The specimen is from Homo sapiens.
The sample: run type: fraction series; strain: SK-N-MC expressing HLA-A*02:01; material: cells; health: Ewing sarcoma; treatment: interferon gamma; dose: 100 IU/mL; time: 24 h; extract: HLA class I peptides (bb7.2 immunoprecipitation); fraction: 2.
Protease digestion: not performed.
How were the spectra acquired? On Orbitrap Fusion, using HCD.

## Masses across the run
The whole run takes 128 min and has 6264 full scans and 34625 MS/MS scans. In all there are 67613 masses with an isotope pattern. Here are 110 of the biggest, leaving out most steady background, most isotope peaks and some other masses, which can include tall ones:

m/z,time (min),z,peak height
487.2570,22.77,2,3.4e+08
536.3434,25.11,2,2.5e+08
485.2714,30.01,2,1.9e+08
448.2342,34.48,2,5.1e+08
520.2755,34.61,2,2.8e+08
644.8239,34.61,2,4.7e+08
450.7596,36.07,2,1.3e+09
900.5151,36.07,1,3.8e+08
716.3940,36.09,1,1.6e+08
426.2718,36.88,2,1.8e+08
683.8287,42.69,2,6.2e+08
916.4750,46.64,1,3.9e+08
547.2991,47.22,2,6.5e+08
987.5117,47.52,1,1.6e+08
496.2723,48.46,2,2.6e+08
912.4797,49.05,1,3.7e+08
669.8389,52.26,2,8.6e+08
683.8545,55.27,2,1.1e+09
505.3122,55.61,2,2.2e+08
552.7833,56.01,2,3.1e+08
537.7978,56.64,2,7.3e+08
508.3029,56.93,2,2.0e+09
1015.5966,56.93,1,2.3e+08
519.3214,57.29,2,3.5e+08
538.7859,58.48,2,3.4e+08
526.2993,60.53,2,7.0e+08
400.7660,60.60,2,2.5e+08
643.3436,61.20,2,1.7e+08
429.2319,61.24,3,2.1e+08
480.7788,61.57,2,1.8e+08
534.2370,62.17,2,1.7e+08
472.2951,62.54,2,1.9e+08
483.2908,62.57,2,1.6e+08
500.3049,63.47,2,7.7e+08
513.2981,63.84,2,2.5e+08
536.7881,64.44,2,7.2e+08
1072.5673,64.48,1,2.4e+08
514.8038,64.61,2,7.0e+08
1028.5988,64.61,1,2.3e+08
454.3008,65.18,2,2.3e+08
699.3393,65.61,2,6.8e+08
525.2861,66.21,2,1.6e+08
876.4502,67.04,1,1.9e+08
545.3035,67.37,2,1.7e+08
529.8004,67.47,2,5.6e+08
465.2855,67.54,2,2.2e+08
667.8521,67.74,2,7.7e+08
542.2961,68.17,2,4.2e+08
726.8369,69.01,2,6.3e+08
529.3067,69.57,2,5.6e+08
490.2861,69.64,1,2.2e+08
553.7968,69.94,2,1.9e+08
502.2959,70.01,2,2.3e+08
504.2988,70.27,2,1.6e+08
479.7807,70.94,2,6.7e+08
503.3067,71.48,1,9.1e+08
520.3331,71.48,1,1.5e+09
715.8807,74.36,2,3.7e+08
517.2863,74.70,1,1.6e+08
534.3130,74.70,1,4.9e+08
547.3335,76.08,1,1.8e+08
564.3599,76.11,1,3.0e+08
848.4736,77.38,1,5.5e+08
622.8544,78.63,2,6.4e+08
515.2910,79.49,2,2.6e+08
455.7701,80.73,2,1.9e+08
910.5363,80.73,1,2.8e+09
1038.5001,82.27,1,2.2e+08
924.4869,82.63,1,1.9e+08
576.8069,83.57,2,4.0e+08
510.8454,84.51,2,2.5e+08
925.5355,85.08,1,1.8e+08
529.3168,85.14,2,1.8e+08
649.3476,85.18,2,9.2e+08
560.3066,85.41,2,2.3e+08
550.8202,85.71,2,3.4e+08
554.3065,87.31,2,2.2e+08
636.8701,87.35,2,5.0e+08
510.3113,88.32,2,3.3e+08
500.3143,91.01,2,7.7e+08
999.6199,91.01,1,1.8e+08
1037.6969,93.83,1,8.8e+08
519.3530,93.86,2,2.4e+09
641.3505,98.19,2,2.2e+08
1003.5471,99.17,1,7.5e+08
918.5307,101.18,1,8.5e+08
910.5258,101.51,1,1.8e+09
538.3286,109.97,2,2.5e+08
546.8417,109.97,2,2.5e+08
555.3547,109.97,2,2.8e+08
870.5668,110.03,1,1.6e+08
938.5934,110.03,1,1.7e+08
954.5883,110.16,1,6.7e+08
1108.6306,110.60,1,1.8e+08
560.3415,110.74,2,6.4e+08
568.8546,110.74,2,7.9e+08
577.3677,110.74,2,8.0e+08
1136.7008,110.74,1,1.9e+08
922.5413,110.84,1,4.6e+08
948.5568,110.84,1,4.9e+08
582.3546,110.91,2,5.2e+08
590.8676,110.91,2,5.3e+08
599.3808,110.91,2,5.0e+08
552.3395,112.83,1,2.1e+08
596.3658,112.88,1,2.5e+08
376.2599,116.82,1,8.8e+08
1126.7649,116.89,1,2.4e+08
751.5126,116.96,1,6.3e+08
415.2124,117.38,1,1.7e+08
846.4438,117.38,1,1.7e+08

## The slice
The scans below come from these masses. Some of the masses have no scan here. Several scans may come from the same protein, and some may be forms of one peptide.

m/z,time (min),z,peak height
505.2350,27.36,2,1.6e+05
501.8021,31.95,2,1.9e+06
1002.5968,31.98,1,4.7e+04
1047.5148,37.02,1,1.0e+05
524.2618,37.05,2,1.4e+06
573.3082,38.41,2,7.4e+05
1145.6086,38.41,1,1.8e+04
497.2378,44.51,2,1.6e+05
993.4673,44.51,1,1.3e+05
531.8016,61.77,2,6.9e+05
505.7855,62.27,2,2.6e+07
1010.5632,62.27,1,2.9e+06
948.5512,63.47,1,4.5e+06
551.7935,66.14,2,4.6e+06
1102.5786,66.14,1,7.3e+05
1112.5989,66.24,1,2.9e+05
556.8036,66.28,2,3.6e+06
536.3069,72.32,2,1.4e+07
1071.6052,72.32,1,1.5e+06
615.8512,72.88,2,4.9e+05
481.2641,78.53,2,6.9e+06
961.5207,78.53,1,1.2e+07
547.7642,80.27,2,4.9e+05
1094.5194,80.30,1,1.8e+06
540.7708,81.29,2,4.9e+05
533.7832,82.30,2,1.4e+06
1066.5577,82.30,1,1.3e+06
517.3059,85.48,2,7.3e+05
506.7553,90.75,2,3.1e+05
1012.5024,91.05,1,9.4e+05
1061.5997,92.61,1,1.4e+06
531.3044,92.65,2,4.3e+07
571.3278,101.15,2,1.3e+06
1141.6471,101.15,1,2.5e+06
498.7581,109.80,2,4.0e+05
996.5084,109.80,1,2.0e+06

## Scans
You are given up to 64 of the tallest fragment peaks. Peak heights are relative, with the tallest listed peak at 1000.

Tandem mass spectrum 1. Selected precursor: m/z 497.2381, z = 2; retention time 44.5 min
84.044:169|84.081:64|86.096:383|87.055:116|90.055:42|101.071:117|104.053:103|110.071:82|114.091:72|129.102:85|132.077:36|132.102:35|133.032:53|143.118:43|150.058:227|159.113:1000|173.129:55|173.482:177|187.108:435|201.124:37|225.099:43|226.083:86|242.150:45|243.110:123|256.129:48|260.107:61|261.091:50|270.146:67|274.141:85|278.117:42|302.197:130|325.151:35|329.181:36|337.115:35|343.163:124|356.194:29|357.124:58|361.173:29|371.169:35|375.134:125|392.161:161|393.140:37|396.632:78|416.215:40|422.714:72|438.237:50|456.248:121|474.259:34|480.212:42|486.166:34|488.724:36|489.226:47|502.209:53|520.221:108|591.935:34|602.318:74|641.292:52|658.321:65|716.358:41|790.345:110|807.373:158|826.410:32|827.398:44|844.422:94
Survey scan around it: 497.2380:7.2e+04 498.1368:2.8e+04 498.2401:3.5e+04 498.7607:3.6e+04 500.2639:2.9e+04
Peak identities: y1 +M = 150.058, y2 +Q = 278.117, y3 +N = 392.161, y4 +Q = 520.221, y7 +SSI = 807.373, b2 +SV = 187.108, b3 +S = 274.141, b4 +S = 361.173, b5 +I = 474.259, b6 +Q = 602.318, b7 +N = 716.358, b8 +Q = 844.422, y2-H2O = 260.107, y2-NH3 = 261.091, y3-NH3 = 375.134, y4-H2O = 502.209, y7-NH3 = 790.345, b3-H2O = 256.129, b4-H2O = 343.163, b5-H2O = 456.248, b8-H2O = 826.410, b8-NH3 = 827.398, a2 = 159.113, prec-NH3++ = 488.724, int. SI-CO = 173.129, int. SI = 201.124, int. IQ = 242.150, int. QN = 243.110, int. SIQ = 329.181, int. IQN = 356.194, int. QNQ = 371.169, int. SSIQ = 416.215, immonium Q-NH3 = 84.044, immonium L/I = 86.096, immonium N = 87.055, immonium Q = 101.071, immonium M = 104.053
Interpretation: SVSSIQNQM [very strong, 99%]

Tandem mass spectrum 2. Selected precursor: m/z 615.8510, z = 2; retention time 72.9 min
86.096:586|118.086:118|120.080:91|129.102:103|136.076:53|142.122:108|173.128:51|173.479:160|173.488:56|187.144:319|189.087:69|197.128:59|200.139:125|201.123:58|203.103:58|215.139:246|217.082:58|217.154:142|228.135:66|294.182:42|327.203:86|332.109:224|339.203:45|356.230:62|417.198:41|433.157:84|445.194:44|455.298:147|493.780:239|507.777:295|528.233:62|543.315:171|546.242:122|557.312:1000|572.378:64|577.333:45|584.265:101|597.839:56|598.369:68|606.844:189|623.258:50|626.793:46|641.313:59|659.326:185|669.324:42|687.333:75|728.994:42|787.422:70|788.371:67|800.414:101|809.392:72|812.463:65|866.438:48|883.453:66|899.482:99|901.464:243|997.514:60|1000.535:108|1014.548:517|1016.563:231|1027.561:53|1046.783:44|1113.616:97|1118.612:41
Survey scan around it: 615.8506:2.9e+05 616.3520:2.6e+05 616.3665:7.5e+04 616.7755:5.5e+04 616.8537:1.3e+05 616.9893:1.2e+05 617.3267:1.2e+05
Peak identities: y1 +V = 118.086, y2 +V = 217.154, y5 +KNL = 572.378, y9 = 1016.563, b2 +IT = 215.139, b5 +SED = 546.242, b6 +I = 659.326, b7 +K = 787.422, b8 +N = 901.464, b9 +L = 1014.548, b9++ = 507.777, b10 +V = 1113.616, b10++ = 557.312, b2-H2O = 197.128, b5-H2O = 528.233, b6-H2O = 641.313, b8-H2O = 883.453, b9-NH3 = 997.514, a2 = 187.144, prec-H2O++ = 606.844, int. TS = 189.087, int. NL-CO = 200.139, int. SE = 217.082, int. NL = 228.135, int. NLV = 327.203, int. SED = 332.109, int. IKN = 356.230, int. TSED = 433.157, int. SEDI = 445.194, int. KNLV = 455.298, immonium L/I = 86.096
Interpretation: ITSEDIKNLVV [very strong, 99%]

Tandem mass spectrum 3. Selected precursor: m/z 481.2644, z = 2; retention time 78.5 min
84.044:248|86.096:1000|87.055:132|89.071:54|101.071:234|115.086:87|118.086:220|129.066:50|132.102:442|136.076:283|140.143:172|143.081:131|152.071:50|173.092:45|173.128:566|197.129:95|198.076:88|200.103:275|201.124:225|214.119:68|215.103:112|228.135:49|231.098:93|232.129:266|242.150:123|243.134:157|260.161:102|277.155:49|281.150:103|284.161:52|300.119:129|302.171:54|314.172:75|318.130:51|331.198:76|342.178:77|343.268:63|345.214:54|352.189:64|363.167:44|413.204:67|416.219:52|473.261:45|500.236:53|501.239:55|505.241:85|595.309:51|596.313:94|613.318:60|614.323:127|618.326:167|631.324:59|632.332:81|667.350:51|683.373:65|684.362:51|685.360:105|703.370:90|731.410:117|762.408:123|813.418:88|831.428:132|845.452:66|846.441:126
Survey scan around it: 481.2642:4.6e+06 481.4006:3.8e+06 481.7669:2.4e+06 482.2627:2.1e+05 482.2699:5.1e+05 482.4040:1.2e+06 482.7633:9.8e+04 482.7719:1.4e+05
Peak identities: y1 +L = 132.102, y2 +Q = 260.161, y3 +A = 331.198, b2 +SL = 201.124, b3 +T = 302.171, y2-H2O = 242.150, y2-NH3 = 243.134, y3-NH3 = 314.172, b3-H2O = 284.161, b4-H2O = 413.204, b5-H2O = 500.236, b6-H2O = 613.318, b7-H2O = 684.362, a2 = 173.128, int. TES-H2O = 300.119, int. TES = 318.130, immonium E-H2O = 84.044, immonium L/I = 86.096, immonium Q = 101.071
Interpretation: SLTESIAQL [very strong, 99%]

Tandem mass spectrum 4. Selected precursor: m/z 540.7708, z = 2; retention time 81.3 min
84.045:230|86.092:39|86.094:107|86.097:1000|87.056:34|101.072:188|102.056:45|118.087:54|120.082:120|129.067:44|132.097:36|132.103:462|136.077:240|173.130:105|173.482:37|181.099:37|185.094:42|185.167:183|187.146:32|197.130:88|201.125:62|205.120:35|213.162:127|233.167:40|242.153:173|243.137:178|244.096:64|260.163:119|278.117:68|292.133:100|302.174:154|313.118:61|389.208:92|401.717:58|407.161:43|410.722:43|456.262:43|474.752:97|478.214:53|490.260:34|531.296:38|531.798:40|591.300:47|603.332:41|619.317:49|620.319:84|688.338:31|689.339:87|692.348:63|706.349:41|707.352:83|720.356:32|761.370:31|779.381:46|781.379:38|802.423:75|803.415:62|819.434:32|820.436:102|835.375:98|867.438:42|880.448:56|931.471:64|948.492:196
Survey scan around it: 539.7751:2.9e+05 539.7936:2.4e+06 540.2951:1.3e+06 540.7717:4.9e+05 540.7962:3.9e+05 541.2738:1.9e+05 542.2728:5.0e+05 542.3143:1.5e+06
Peak identities: y1 +V = 118.087, y2 +S = 205.120, y3 +P = 302.174, y4 +S = 389.208, y5 +T = 490.260, b2 +YQ = 292.133, b3 +W = 478.214, b4 +I = 591.300, b5 +T = 692.348, b6 +S = 779.381, b6-H2O = 761.370, immonium Q-NH3 = 84.045, immonium L/I = 86.097, immonium Q = 101.072, immonium Y = 136.077
Interpretation: YQWITSPSV [very strong, 99%]

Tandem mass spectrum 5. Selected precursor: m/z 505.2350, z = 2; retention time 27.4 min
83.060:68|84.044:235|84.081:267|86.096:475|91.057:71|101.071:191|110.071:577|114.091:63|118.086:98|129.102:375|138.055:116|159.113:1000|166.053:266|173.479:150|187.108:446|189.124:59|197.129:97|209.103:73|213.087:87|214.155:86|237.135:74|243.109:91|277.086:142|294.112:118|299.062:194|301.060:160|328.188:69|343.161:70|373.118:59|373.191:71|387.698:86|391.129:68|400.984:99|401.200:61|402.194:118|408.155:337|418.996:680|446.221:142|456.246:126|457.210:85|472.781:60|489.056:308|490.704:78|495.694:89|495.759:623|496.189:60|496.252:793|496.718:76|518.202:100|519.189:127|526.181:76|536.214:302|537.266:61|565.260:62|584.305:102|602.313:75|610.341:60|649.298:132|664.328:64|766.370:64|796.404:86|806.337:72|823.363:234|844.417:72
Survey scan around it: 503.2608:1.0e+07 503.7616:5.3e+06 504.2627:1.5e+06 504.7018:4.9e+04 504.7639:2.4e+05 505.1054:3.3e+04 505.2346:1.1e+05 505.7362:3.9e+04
Compared with scan 1, the neutral mass is about 15.99 Da heavier. Shared peaks include that scan's b2, b6 and b8. Shifted by that mass: that scan's y1 to 166.053, y2 to 294.112, y3 to 408.155, y4 to 536.214, y7 to 823.363.
Peak identities: y1 +M[+15.9949] = 166.053, y2 +Q = 294.112, y3 +N = 408.155, y4 +Q = 536.214, y5 +I = 649.298, y7 +SS = 823.363, b2 +SV = 187.108, b6 = 602.313, b8 +NQ = 844.417, y2-NH3 = 277.086, y3-NH3 = 391.129, y4-H2O = 518.202, y4-NH3 = 519.189, y7-NH3 = 806.337, b4-H2O = 343.161, b5-H2O = 456.246, b6-H2O = 584.305, a2 = 159.113, prec-NH3++ = 496.718, immonium Q-NH3 = 84.044, immonium L/I = 86.096, immonium Q = 101.071
Interpretation: SVSSIQNQM[+15.9949] [very strong, 99%]

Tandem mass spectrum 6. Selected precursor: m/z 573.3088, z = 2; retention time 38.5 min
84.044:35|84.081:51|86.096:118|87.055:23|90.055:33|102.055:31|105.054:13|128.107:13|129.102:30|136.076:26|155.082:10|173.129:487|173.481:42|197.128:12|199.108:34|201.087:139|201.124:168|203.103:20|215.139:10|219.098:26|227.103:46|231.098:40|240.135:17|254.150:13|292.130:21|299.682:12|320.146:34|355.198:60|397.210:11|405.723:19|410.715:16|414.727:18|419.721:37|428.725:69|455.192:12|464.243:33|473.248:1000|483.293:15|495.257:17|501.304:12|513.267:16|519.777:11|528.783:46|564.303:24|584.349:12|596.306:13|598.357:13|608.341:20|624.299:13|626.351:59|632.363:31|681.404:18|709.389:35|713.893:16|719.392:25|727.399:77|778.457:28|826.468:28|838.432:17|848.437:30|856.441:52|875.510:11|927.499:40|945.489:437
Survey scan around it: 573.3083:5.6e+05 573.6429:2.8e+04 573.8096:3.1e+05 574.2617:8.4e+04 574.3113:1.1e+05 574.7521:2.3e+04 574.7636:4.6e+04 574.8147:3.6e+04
Peak identities: y1 +A = 90.055, y2 +E = 219.098, y3 +T = 320.146, y7 = 719.392, y8 +E = 848.437, y9 +P = 945.489, y9++ = 473.248, b2 +SL = 201.124, b8 = 826.468, b10++ +TE = 528.783, y2-H2O = 201.087, y9-H2O++ = 464.243, b10-H2O++ = 519.777, a2 = 173.129, prec-H2O++ = 564.303, int. TL-H2O = 197.128, int. PE-CO = 199.108, int. TE-CO = 203.103, int. TL = 215.139, int. PE = 227.103, int. TE = 231.098, int. PEK = 355.198, int. PEKGT = 513.267, int. PEKGTL = 626.351, immonium E-H2O = 84.044, immonium K-NH3 = 84.081, immonium L/I = 86.096, immonium E = 102.055
Interpretation: SLPEKGTLTEA [very strong, 99%]

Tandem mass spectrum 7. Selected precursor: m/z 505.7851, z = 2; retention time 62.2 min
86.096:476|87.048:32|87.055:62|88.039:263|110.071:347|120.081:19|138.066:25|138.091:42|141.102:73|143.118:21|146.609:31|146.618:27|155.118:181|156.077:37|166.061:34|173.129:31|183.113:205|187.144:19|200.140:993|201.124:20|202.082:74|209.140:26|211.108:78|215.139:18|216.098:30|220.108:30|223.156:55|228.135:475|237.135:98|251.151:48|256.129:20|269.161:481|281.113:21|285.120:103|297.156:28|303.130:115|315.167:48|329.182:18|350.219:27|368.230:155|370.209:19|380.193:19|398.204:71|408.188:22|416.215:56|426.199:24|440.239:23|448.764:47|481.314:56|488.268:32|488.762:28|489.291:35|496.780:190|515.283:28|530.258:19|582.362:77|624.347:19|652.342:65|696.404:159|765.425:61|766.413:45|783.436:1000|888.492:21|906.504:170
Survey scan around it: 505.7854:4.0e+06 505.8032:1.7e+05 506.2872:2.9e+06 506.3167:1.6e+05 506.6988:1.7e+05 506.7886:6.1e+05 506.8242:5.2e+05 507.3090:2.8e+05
Peak identities: y2 +HI = 269.161, y3 +V = 368.230, y4 +I = 481.314, y5 +T = 582.362, y6 +N = 696.404, y7 +S = 783.436, y8++ +L = 448.764, b2 +NL = 228.135, b3 +S = 315.167, b5 +NT = 530.258, b8++ +IVH = 440.239, y2-H2O = 251.151, y3-H2O = 350.219, y7-H2O = 765.425, y7-NH3 = 766.413, b2-NH3 = 211.108, b3-H2O = 297.156, a1 = 87.055, a2 = 200.140, prec-H2O++ = 496.780, int. LS-CO = 173.129, int. LS-H2O = 183.113, int. TI-CO = 187.144, int. LS = 201.124, int. SN = 202.082, int. VH-CO = 209.140, int. TI = 215.139, int. NT = 216.098, int. VH = 237.135, int. SNT-H2O = 285.120, int. SNT = 303.130, int. NTI = 329.182, int. LSNT = 416.215, immonium L/I = 86.096, immonium H = 110.071
Interpretation: NLSNTIVHI [very strong, 99%]

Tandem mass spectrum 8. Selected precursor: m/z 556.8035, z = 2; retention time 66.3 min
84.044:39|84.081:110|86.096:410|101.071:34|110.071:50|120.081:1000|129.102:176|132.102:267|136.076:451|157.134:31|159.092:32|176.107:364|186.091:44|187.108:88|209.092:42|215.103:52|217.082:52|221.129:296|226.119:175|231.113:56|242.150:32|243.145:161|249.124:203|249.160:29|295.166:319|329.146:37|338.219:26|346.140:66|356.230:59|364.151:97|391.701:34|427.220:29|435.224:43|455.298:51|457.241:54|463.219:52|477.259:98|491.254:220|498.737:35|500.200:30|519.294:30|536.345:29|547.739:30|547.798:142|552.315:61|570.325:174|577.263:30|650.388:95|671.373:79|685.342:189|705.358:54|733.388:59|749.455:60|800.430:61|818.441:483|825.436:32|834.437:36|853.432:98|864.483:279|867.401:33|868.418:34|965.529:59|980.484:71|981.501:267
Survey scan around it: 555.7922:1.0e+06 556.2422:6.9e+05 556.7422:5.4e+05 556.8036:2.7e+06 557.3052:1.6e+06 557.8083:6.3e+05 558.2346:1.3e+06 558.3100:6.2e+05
Peak identities: y1 +L = 132.102, y2 +Y = 295.166, y4 +KI = 536.345, y5 +N = 650.388, y6 +V = 749.455, y7 +D = 864.483, y8 +T = 965.529, b2 +FT = 249.124, b3 +D = 364.151, b4 +V = 463.219, b5 +N = 577.263, b6 +K = 705.358, b7 +I = 818.441, b8 +Y = 981.501, b8++ = 491.254, b2-H2O = 231.113, b3-H2O = 346.140, b7-H2O = 800.430, a2 = 221.129, a4 = 435.224, prec-H2O++ = 547.798, int. DV-CO = 187.108, int. DV = 215.103, int. TD = 217.082, int. NK = 243.145, int. DVN = 329.146, int. NKI = 356.230, int. VNKI = 455.298, int. DVNK = 457.241, int. NKIY = 519.294, immonium K-NH3 = 84.081, immonium L/I = 86.096, immonium F = 120.081, immonium Y = 136.076
Interpretation: FTDVNKIYL [very strong, 99%]

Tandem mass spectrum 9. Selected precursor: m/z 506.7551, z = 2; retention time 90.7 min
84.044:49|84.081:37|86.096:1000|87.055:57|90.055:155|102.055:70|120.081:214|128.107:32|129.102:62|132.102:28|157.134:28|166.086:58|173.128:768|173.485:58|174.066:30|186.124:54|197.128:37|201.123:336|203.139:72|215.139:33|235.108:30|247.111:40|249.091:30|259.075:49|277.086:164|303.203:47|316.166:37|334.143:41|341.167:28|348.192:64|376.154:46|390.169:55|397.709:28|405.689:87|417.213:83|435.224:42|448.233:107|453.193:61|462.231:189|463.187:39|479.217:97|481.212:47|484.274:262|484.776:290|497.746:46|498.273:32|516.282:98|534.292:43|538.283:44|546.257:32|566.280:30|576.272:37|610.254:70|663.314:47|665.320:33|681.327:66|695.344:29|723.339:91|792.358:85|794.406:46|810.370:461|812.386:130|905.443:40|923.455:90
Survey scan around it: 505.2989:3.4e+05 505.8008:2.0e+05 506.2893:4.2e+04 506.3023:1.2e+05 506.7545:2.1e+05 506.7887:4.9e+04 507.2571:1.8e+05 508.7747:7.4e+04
Peak identities: y1 +A = 90.055, y2 +L = 203.139, y4 +M[+15.9949]E = 479.217, y6 +SV = 665.320, y7 +F = 812.386, b2 +SL = 201.123, b3 +F = 348.192, b4 +S = 435.224, b5 +V = 534.292, b6 +M[+15.9949] = 681.327, b7 +E = 810.370, b8 +L = 923.455, b4-H2O = 417.213, b5-H2O = 516.282, b6-H2O = 663.314, b7-H2O = 792.358, b8-H2O = 905.443, a2 = 173.128, prec-H2O++ = 497.746, int. FS = 235.108, int. VM[+15.9949] = 247.111, int. M[+15.9949]E-CO = 249.091, int. M[+15.9949]E-H2O = 259.075, int. M[+15.9949]E = 277.086, int. SVM[+15.9949] = 334.143, int. VM[+15.9949]E = 376.154, int. M[+15.9949]EL = 390.169, int. SVM[+15.9949]E = 463.187, int. FSVM[+15.9949] = 481.212, immonium E-H2O = 84.044, immonium L/I = 86.096, immonium E = 102.055, immonium F = 120.081
Interpretation: SLFSVM[+15.9949]ELA [very strong, 99%]

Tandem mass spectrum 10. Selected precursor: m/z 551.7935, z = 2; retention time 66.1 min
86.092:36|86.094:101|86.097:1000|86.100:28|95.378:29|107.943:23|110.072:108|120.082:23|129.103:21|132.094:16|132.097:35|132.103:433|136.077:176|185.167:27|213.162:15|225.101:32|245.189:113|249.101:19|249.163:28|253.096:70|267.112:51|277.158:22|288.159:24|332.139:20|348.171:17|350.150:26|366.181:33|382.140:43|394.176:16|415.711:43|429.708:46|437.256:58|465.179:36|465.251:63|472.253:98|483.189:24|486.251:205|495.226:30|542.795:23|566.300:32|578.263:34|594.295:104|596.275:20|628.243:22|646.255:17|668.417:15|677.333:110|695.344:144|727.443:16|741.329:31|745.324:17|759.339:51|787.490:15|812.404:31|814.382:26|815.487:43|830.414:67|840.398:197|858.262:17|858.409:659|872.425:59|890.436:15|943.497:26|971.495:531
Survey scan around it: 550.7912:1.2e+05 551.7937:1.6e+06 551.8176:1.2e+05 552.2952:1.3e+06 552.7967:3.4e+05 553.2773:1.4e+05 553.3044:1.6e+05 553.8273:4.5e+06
Peak identities: y1 +L = 132.103, y2 +I = 245.189, y7 = 890.436, b2 +VL = 213.162, b4 +DH = 465.251, b5 +E = 594.295, b6 +T = 695.344, b7 +Y = 858.409, b7++ = 429.708, b8 +I = 971.495, b8++ = 486.251, y7-H2O = 872.425, b6-H2O = 677.333, b7-H2O = 840.398, a2 = 185.167, a4 = 437.256, a5 = 566.300, a7 = 830.414, a8 = 943.497, prec-H2O++ = 542.795, int. DH-CO = 225.101, int. HE-H2O = 249.101, int. YI-CO = 249.163, int. DH = 253.096, int. HE = 267.112, int. YI = 277.158, int. LDH = 366.181, int. DHE = 382.140, int. DHET = 483.189, int. LDHE = 495.226, immonium L/I = 86.097, immonium H = 110.072, immonium Y = 136.077
Interpretation: VLDHETYIL [very strong, 99%]

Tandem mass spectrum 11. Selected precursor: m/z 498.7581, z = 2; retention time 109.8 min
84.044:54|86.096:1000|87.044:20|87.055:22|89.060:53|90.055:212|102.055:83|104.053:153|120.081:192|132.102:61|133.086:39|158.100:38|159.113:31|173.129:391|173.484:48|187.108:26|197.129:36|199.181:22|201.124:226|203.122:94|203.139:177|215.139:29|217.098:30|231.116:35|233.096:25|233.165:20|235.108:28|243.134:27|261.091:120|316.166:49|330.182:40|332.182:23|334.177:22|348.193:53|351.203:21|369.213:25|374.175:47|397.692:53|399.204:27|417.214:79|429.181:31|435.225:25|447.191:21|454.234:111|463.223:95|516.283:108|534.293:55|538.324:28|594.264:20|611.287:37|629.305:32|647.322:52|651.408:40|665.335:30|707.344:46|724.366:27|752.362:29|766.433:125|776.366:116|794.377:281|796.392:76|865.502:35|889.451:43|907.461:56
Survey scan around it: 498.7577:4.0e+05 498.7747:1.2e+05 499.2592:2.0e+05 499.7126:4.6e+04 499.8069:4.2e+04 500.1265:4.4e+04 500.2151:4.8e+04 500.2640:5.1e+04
Against scan 9, this peptide measures about 15.99 Da lighter. Recurring here: that scan's b2, b3, b4, b5, y1 and y2. Moved by the same mass: that scan's b6 to 665.335, b7 to 794.377, b8 to 907.461, y4 to 463.223, y7 to 796.392.
Peak identities: y1 +A = 90.055, y2 +L = 203.139, y3 +E = 332.182, y4 +M = 463.223, y7 +FSV = 796.392, b2 +SL = 201.124, b3 +F = 348.193, b4 +S = 435.225, b5 +V = 534.293, b6 +M = 665.335, b7 +E = 794.377, b8 +L = 907.461, b3-H2O = 330.182, b4-H2O = 417.214, b5-H2O = 516.283, b6-H2O = 647.322, b7-H2O = 776.366, b8-H2O = 889.451, a2 = 173.129, int. SV-CO = 159.113, int. SV = 187.108, int. VM-CO = 203.122, int. EL-CO = 215.139, int. FS-H2O = 217.098, int. VM = 231.116, int. ME-CO = 233.096, int. FS = 235.108, int. EL = 243.134, int. ME = 261.091, int. FSV-H2O = 316.166, int. FSV = 334.177, int. MEL = 374.175, int. SVME = 447.191, immonium E-H2O = 84.044, immonium L/I = 86.096, immonium E = 102.055, immonium M = 104.053, immonium F = 120.081
Interpretation: SLFSVMELA [very strong, 99%]

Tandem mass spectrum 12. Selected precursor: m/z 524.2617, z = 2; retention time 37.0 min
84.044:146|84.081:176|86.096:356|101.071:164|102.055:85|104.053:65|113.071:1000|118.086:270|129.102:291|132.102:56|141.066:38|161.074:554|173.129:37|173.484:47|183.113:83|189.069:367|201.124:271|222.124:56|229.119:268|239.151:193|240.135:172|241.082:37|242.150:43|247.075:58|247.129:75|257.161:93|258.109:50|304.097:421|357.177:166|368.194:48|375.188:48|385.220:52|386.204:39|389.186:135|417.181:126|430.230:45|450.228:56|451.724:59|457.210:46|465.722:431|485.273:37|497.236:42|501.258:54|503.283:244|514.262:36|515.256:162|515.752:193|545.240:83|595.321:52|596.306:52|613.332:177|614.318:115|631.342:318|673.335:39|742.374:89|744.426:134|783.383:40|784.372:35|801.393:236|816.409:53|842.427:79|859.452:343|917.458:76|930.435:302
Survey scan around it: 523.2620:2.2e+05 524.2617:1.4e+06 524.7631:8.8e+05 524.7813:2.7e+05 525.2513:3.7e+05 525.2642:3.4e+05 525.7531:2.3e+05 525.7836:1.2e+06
Peak identities: y1 +V = 118.086, y2 +E = 247.129, y3 +Q = 375.188, y4 +K = 503.283, y5 +Q = 631.342, y6 +I = 744.426, y7 +D = 859.452, y7++ = 430.230, b2 +GM = 189.069, b3 +D = 304.097, b4 +I = 417.181, b5 +Q = 545.240, b6 +K = 673.335, b7 +Q = 801.393, b8 +E = 930.435, b8++ = 465.722, y2-H2O = 229.119, y3-H2O = 357.177, y4-H2O = 485.273, y5-H2O = 613.332, y5-NH3 = 614.318, y7-NH3 = 842.427, b7-H2O = 783.383, b7-NH3 = 784.372, b8-NH3++ = 457.210, a2 = 161.074, a4 = 389.186, prec-H2O++ = 515.256, prec-NH3++ = 515.752, int. IQ = 242.150, int. MD = 247.075, int. QK = 257.161, int. QE = 258.109, int. KQE-H2O = 368.194, int. QKQ = 385.220, int. KQE = 386.204, int. QKQE = 514.262, immonium E-H2O = 84.044, immonium K-NH3 = 84.081, immonium L/I = 86.096, immonium Q = 101.071, immonium E = 102.055, immonium M = 104.053
Interpretation: GMDIQKQEV [very strong, 99%]

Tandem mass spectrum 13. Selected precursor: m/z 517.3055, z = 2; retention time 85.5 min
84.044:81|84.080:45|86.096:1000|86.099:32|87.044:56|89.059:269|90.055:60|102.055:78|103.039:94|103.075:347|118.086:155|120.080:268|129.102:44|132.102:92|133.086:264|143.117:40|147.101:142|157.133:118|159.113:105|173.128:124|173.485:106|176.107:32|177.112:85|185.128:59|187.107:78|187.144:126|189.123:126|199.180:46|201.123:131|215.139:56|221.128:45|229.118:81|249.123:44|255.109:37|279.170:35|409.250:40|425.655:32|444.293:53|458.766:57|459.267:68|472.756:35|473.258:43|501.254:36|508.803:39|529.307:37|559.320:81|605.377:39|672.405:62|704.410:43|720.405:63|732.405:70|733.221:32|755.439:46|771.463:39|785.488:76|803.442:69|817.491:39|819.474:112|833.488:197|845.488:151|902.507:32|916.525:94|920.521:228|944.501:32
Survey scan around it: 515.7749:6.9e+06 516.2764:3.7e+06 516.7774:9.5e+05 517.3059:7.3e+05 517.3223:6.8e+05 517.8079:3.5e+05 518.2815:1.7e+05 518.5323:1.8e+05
Peak identities: y1 +V = 118.086, y2 +A = 189.123, y5 +RFL = 605.377, y6 +D = 720.405, y7 +I = 833.488, y8 +S = 920.521, b2 +IS = 201.123, b6 = 732.405, b7 +L = 845.488, b8 +A = 916.525, b8++ = 458.766, y8-H2O = 902.507, a2 = 173.128, a6 = 704.410, a7 = 817.491, int. LA-CO = 157.133, int. LA = 185.128, int. ID = 229.118, immonium L/I = 86.096, immonium F = 120.080
Interpretation: ISIDRFLAV [moderate, 75%]; else LSIDRFIAV [very weak, 20%]
The sequence fits with Ile and with Leu.

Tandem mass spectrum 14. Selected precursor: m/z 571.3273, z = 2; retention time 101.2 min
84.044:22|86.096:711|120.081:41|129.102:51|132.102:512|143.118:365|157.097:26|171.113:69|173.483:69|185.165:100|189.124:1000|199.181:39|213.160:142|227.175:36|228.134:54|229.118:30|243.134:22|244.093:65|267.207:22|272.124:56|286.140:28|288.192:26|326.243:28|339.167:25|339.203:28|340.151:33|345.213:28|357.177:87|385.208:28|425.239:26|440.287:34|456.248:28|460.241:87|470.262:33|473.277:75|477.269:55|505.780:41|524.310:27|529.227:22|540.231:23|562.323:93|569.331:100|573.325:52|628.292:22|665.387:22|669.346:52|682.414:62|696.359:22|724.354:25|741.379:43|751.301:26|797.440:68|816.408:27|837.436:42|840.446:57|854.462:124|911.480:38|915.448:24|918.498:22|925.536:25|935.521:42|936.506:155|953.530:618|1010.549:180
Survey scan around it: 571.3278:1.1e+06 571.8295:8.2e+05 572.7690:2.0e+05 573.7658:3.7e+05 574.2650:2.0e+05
Peak identities: y1 +L = 132.102, y2 +G = 189.124, y3 +V = 288.192, y4 +G = 345.213, y5 +D = 460.241, y6 +L = 573.325, y8 +NE = 816.408, b2 +VL = 213.160, b3 +L = 326.243, b4 +N = 440.287, b5 +E = 569.331, b6 +L = 682.414, b7 +D = 797.440, b8 +G = 854.462, b9 +V = 953.530, b10 +G = 1010.549, y2-H2O = 171.113, y9-H2O = 911.480, b6-NH3 = 665.387, b8-NH3 = 837.436, b9-H2O = 935.521, b9-NH3 = 936.506, a2 = 185.165, a9 = 925.536, prec-H2O++ = 562.323, int. GV-CO = 129.102, int. GV = 157.097, int. LL-CO = 199.181, int. LL = 227.175, int. LN = 228.134, int. LD = 229.118, int. EL = 243.134, int. NE = 244.093, int. DGV = 272.124, int. LDG = 286.140, int. LNE-H2O = 339.167, int. LNE = 357.177, int. LDGV = 385.208, int. LLNE = 470.262, immonium E-H2O = 84.044, immonium L/I = 86.096
Interpretation: VLLNELDGVGL [very strong, 99%]

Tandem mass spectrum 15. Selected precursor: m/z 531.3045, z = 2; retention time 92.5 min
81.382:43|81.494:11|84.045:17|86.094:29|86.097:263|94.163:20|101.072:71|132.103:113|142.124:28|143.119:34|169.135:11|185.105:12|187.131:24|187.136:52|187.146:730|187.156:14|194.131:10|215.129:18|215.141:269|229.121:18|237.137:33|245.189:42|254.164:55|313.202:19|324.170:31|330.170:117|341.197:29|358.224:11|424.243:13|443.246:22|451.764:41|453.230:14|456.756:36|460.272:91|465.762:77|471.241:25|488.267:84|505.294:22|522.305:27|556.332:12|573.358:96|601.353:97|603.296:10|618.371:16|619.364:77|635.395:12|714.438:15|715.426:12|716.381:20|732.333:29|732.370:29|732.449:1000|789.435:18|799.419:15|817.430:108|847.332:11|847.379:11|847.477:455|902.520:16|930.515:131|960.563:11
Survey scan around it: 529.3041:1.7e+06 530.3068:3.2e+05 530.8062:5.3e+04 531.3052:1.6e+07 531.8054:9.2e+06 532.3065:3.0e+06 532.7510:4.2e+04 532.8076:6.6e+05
Peak identities: y1 +L = 132.103, y2 +L = 245.189, y5 +RSF = 635.395, y6 +P = 732.449, y7 +D = 847.477, y7++ = 424.243, y8 +L = 960.563, b2 +TL = 215.141, b3 +D = 330.170, b7 = 817.430, b8 +L = 930.515, b8++ = 465.762, y5-NH3 = 618.371, y6-H2O = 714.438, y6-NH3 = 715.426, b7-H2O = 799.419, b8-H2O++ = 456.756, a2 = 187.146, a7 = 789.435, a8 = 902.520, prec-H2O++ = 522.305, int. LD = 229.121, int. PR = 254.164, int. PRS = 341.197, int. PRSF = 488.267, int. PRSFL = 601.353, immonium L/I = 86.097
Interpretation: TLDPRSFLL [very strong, 99%]

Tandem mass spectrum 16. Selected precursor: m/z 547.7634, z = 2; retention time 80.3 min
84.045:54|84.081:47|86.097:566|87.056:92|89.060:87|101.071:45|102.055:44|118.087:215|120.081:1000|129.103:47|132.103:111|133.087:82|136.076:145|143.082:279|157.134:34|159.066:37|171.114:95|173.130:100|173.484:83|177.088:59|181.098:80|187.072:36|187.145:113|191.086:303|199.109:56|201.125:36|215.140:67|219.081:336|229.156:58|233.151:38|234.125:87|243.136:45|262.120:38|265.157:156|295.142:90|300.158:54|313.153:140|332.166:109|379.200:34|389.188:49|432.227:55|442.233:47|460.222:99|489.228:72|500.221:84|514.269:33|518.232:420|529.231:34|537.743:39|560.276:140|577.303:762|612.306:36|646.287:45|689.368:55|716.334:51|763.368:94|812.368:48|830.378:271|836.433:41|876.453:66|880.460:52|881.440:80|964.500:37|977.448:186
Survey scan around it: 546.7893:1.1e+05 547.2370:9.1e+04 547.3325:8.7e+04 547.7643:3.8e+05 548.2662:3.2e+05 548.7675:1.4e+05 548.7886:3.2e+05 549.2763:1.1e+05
Peak identities: y1 +V = 118.087, y2 +F = 265.157, y3 +N = 379.200, y5 +PT = 577.303, y7 +GE = 763.368, y8 +I = 876.453, b2 +SM = 219.081, b3 +I = 332.166, b4 +G = 389.188, b5 +E = 518.232, b7 +PT = 716.334, b8 +N = 830.378, b9 +F = 977.448, y5-NH3 = 560.276, b5-H2O = 500.221, b8-H2O = 812.368, a2 = 191.086, int. IG = 171.114, int. PT-H2O = 181.098, int. GE = 187.072, int. PT = 199.109, int. NF-CO = 234.125, int. NF = 262.120, int. PTN-H2O = 295.142, int. IGE = 300.158, int. PTN = 313.153, int. PTNF = 460.222, immonium E-H2O = 84.045, immonium L/I = 86.097, immonium N = 87.056, immonium E = 102.055, immonium F = 120.081
Interpretation: SMIGEPTNFV [very strong, 99%]

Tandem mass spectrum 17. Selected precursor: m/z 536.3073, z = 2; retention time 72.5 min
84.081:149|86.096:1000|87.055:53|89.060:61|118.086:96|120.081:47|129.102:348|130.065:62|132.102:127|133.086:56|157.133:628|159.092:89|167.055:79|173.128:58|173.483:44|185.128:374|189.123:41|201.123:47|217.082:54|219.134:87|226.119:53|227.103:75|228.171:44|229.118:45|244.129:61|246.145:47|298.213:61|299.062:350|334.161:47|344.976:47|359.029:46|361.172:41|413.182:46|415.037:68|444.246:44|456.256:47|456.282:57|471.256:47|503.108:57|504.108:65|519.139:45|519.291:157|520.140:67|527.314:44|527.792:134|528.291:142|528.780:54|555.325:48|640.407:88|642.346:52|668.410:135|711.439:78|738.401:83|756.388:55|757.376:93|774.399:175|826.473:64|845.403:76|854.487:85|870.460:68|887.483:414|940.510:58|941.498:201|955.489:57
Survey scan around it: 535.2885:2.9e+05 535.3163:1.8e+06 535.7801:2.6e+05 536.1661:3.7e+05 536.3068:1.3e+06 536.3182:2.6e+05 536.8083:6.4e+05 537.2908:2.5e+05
Peak identities: y1 +L = 132.102, y2 +N = 246.145, y3 +D = 361.172, y7 = 774.399, y8 +L = 887.483, y8++ = 444.246, b2 +AL = 185.128, b3 +L = 298.213, b6 +DKV = 640.407, b7 +A = 711.439, b8 +D = 826.473, b9 +N = 940.510, y2-NH3 = 229.118, y6-NH3 = 642.346, y7-H2O = 756.388, y7-NH3 = 757.376, y8-NH3 = 870.460, a2 = 157.133, prec-NH3++ = 527.792, int. KV = 228.171, int. DK = 244.129, int. LDKV = 456.282, immonium K-NH3 = 84.081, immonium L/I = 86.096, immonium N = 87.055, prec-NH3++ 13C = 528.291
Interpretation: ALLDKVADNL [very strong, 99%]

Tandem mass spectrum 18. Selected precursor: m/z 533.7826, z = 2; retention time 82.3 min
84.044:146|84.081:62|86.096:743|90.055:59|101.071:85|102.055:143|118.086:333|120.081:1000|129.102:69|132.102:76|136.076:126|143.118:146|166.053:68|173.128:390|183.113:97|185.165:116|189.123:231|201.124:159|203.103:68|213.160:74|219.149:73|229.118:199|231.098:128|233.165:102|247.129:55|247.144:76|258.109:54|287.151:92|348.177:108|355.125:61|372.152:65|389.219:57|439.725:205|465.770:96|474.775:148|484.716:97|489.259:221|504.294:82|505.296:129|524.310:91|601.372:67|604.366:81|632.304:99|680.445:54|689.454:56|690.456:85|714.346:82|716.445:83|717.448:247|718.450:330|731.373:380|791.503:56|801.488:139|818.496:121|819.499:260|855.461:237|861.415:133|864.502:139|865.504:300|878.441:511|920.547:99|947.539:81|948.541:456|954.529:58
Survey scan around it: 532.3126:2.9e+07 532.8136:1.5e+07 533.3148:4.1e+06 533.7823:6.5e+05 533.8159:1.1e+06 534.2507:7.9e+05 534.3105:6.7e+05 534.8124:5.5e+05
Peak identities: y1 +A = 90.055, y2 +V = 189.123, b3 +FIQ = 389.219, b5 +EN = 632.304, b6 +V = 731.373, b7 +F = 878.441, b6-NH3 = 714.346, b7-NH3 = 861.415, a2 = 233.165, int. QEN = 372.152, immonium E-H2O = 84.044, immonium L/I = 86.096, immonium Q = 101.071, immonium E = 102.055, immonium F = 120.081
Interpretation: FIQENVFVA [very strong, 99%]

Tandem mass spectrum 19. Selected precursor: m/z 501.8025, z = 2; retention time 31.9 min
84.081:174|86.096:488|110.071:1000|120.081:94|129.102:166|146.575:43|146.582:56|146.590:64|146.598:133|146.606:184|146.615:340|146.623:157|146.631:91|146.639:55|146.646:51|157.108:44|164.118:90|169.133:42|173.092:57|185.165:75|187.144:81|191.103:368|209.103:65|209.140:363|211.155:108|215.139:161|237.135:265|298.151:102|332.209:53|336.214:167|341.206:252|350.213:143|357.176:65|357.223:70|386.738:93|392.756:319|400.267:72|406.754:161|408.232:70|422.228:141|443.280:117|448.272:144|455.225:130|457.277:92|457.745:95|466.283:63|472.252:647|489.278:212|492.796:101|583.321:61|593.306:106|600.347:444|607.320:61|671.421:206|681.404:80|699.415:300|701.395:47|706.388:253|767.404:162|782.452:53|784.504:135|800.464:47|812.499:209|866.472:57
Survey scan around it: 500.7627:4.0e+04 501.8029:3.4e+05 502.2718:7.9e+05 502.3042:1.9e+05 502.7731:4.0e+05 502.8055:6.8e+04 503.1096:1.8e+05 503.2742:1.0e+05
Peak identities: y2 +TA = 191.103, b3 +RVT = 357.223, b4 +D = 472.252, b5 +K = 600.347, b6 +V = 699.415, b6++ = 350.213, b7 +L = 812.499, b7++ = 406.754, b8++ +T = 457.277, y2-H2O = 173.092, b4-NH3 = 455.225, b5-NH3 = 583.321, b6-H2O = 681.404, b6-H2O++ = 341.206, b8-H2O++ = 448.272, a6 = 671.421, a7 = 784.504, prec-H2O++ = 492.796, immonium K-NH3 = 84.081, immonium L/I = 86.096
Interpretation: RVTDKVLTA [very strong, 99%]
Probable second peptide in the scan: HVIENLHAA (2+), giving b2 = 237.135, y3 = 298.151, b5 = 593.306, b6 = 706.388, y7 = 767.404, y8 = 866.472

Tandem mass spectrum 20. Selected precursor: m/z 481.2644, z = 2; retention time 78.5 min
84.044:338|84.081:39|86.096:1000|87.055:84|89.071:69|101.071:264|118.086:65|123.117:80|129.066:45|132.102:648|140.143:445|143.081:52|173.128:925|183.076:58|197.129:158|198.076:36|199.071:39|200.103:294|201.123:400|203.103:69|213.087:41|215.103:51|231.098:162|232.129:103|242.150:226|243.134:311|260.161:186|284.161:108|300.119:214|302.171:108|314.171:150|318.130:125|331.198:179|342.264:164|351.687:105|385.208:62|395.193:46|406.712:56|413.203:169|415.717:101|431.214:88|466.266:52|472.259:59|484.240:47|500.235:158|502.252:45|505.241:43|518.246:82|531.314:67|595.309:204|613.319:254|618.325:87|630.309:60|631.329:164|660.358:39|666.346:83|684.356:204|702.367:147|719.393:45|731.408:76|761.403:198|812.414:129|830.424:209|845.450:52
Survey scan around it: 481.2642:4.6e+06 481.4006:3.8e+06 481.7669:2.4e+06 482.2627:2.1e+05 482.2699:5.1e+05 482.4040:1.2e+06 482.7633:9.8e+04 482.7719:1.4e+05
Same precursor as scan 3 and at about the same time. Shared peaks include that scan's b2, b3, y1, y2 and y3.
Peak identities: y1 +L = 132.102, y2 +Q = 260.161, y3 +A = 331.198, y5 +SI = 531.314, y6 +E = 660.358, y7 +T = 761.403, b2 +SL = 201.123, b3 +T = 302.171, b4 +E = 431.214, b5 +S = 518.246, b6 +I = 631.329, b7 +A = 702.367, b8 +Q = 830.424, y2-H2O = 242.150, y2-NH3 = 243.134, y3-NH3 = 314.171, b3-H2O = 284.161, b4-H2O = 413.203, b5-H2O = 500.235, b6-H2O = 613.319, b7-H2O = 684.356, b8-H2O = 812.414, a2 = 173.128, prec-H2O++ = 472.259, int. AQ = 200.103, int. TE-CO = 203.103, int. TE-H2O = 213.087, int. TE = 231.098, int. TES-H2O = 300.119, int. TES = 318.130, immonium E-H2O = 84.044, immonium L/I = 86.096, immonium Q = 101.071
Interpretation: SLTESIAQL [very strong, 99%]

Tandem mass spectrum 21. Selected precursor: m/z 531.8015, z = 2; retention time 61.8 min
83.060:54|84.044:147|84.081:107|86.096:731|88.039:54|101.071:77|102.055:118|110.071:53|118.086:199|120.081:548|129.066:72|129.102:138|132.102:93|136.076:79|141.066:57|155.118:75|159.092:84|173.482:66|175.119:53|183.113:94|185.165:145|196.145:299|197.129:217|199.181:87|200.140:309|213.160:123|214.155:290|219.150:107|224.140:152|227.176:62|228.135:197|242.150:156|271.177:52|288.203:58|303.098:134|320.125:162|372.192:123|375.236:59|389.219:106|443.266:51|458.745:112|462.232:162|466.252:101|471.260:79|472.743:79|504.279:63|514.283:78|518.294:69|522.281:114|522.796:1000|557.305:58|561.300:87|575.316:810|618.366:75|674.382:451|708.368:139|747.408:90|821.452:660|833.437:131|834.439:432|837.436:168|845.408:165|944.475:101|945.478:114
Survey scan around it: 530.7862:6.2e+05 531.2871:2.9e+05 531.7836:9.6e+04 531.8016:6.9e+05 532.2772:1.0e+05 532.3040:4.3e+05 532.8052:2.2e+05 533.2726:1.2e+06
Peak identities: y1 +I = 132.102, y2 +R = 288.203, y4 +TE = 518.294, y5 +G = 575.316, y6 +V = 674.382, y7 +F = 821.452, b2 +QL = 242.150, b3 +F = 389.219, b8++ = 466.252, y2-NH3 = 271.177, y5-H2O = 557.305, b2-H2O = 224.140, b3-NH3 = 372.192, b4-NH3 = 471.260, a1 = 101.071, a2 = 214.155, prec-H2O++ = 522.796, immonium E-H2O = 84.044, immonium L/I = 86.096, immonium E = 102.055, immonium F = 120.081
Interpretation: QLFVGTERI [very strong, 99%]

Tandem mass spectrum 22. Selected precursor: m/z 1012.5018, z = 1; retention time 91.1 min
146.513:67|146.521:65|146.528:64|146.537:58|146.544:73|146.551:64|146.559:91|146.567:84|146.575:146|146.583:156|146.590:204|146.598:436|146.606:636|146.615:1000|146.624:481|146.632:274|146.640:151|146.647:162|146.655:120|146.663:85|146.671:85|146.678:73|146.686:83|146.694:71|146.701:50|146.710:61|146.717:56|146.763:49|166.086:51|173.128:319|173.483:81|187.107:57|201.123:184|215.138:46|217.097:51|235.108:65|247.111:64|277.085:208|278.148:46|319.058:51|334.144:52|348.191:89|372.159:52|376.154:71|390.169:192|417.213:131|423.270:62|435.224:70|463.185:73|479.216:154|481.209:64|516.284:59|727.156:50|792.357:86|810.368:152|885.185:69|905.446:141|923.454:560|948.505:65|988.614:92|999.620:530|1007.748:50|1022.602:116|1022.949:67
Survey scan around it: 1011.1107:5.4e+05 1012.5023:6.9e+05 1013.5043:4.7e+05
The same neutral mass as scan 9, in a different charge state and at about the same time. Recurring here: scan 9's b2, b3, b4, b7, b8 and y4.
Peak identities: y4 = 479.216, b2 +SL = 201.123, b3 +F = 348.191, b4 +S = 435.224, b7 +VM[+15.9949]E = 810.368, b8 +L = 923.454, b4-H2O = 417.213, b5-H2O = 516.284, b7-H2O = 792.357, b8-H2O = 905.446, a2 = 173.128, prec-CH4SO = 948.505, int. SVM[+15.9949] = 334.144, int. M[+15.9949]EL-H2O = 372.159, int. VM[+15.9949]E = 376.154, int. M[+15.9949]EL = 390.169, int. SVM[+15.9949]E = 463.185, int. FSVM[+15.9949] = 481.209
Interpretation: SLFSVM[+15.9949]ELA [very strong, 99%]

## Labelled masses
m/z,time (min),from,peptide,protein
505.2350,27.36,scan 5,SVSSIQNQM[+15.9949],CDC42SE2
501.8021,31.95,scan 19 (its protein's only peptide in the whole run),RVTDKVLTA,MRGBP (rests on one peptide)
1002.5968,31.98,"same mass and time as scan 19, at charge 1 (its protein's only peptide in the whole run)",RVTDKVLTA,MRGBP (rests on one peptide)
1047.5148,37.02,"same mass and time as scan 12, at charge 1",GMDIQKQEV,PSMC4
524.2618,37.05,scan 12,GMDIQKQEV,PSMC4
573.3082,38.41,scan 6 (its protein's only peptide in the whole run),SLPEKGTLTEA,TPP2 (rests on one peptide)
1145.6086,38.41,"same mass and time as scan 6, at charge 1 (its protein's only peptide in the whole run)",SLPEKGTLTEA,TPP2 (rests on one peptide)
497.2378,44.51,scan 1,SVSSIQNQM,CDC42SE2
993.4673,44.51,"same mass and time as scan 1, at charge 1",SVSSIQNQM,CDC42SE2
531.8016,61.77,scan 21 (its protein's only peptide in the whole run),QLFVGTERI,ACTR5 (rests on one peptide)
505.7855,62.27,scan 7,NLSNTIVHI,POLK
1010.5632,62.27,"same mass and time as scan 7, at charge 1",NLSNTIVHI,POLK
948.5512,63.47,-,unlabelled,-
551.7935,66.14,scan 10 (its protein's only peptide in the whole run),VLDHETYIL,SMPD1 (rests on one peptide)
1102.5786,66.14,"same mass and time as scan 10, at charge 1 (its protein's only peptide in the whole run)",VLDHETYIL,SMPD1 (rests on one peptide)
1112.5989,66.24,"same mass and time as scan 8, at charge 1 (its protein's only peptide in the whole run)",FTDVNKIYL,TM9SF4 (rests on one peptide)
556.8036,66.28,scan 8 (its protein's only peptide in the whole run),FTDVNKIYL,TM9SF4 (rests on one peptide)
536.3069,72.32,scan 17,ALLDKVADNL,ILF3
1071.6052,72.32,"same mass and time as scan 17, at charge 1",ALLDKVADNL,ILF3
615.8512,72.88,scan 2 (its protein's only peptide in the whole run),ITSEDIKNLVV,PFKM (rests on one peptide)
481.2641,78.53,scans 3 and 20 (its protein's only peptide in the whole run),SLTESIAQL,PIBF1 (rests on one peptide)
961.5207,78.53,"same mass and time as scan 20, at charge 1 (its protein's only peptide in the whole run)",SLTESIAQL,PIBF1 (rests on one peptide)
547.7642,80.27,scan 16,SMIGEPTNFV,CDC42SE2
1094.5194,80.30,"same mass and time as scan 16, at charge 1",SMIGEPTNFV,CDC42SE2
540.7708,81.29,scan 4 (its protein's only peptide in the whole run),YQWITSPSV,CEP78 (rests on one peptide)
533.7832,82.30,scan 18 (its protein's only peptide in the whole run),FIQENVFVA,UMPS (rests on one peptide)
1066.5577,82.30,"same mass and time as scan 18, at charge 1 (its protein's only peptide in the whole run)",FIQENVFVA,UMPS (rests on one peptide)
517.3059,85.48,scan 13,ISIDRFLAV (I or L uncertain),F2R (or a close relative)
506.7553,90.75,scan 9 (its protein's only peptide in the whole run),SLFSVM[+15.9949]ELA,CNPPD1 (rests on one peptide)
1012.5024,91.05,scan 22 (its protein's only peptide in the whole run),SLFSVM[+15.9949]ELA,CNPPD1 (rests on one peptide)
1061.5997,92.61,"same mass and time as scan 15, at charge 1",TLDPRSFLL,F2R
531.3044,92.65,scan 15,TLDPRSFLL,F2R
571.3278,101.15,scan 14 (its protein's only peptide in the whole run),VLLNELDGVGL,AFG2B (rests on one peptide)
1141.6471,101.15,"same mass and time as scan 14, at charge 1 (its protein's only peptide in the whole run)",VLLNELDGVGL,AFG2B (rests on one peptide)
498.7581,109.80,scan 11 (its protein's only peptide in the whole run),SLFSVMELA,CNPPD1 (rests on one peptide)
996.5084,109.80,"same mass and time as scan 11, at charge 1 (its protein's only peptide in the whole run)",SLFSVMELA,CNPPD1 (rests on one peptide)

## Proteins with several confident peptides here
- Scans 1, 5 and 16: 2 peptides of CDC42 small effector protein 2 (CDC42SE2, Q9NRR3). These scans cover residues 27-36 and 52-60 of its 84 residues.
- Scans 13 and 15: 2 peptides of Proteinase-activated receptor 1 (F2R, P25116). These scans cover residues 37-45 and 196-204 of its 425 residues. 1 of the peptides could also come from a close relative.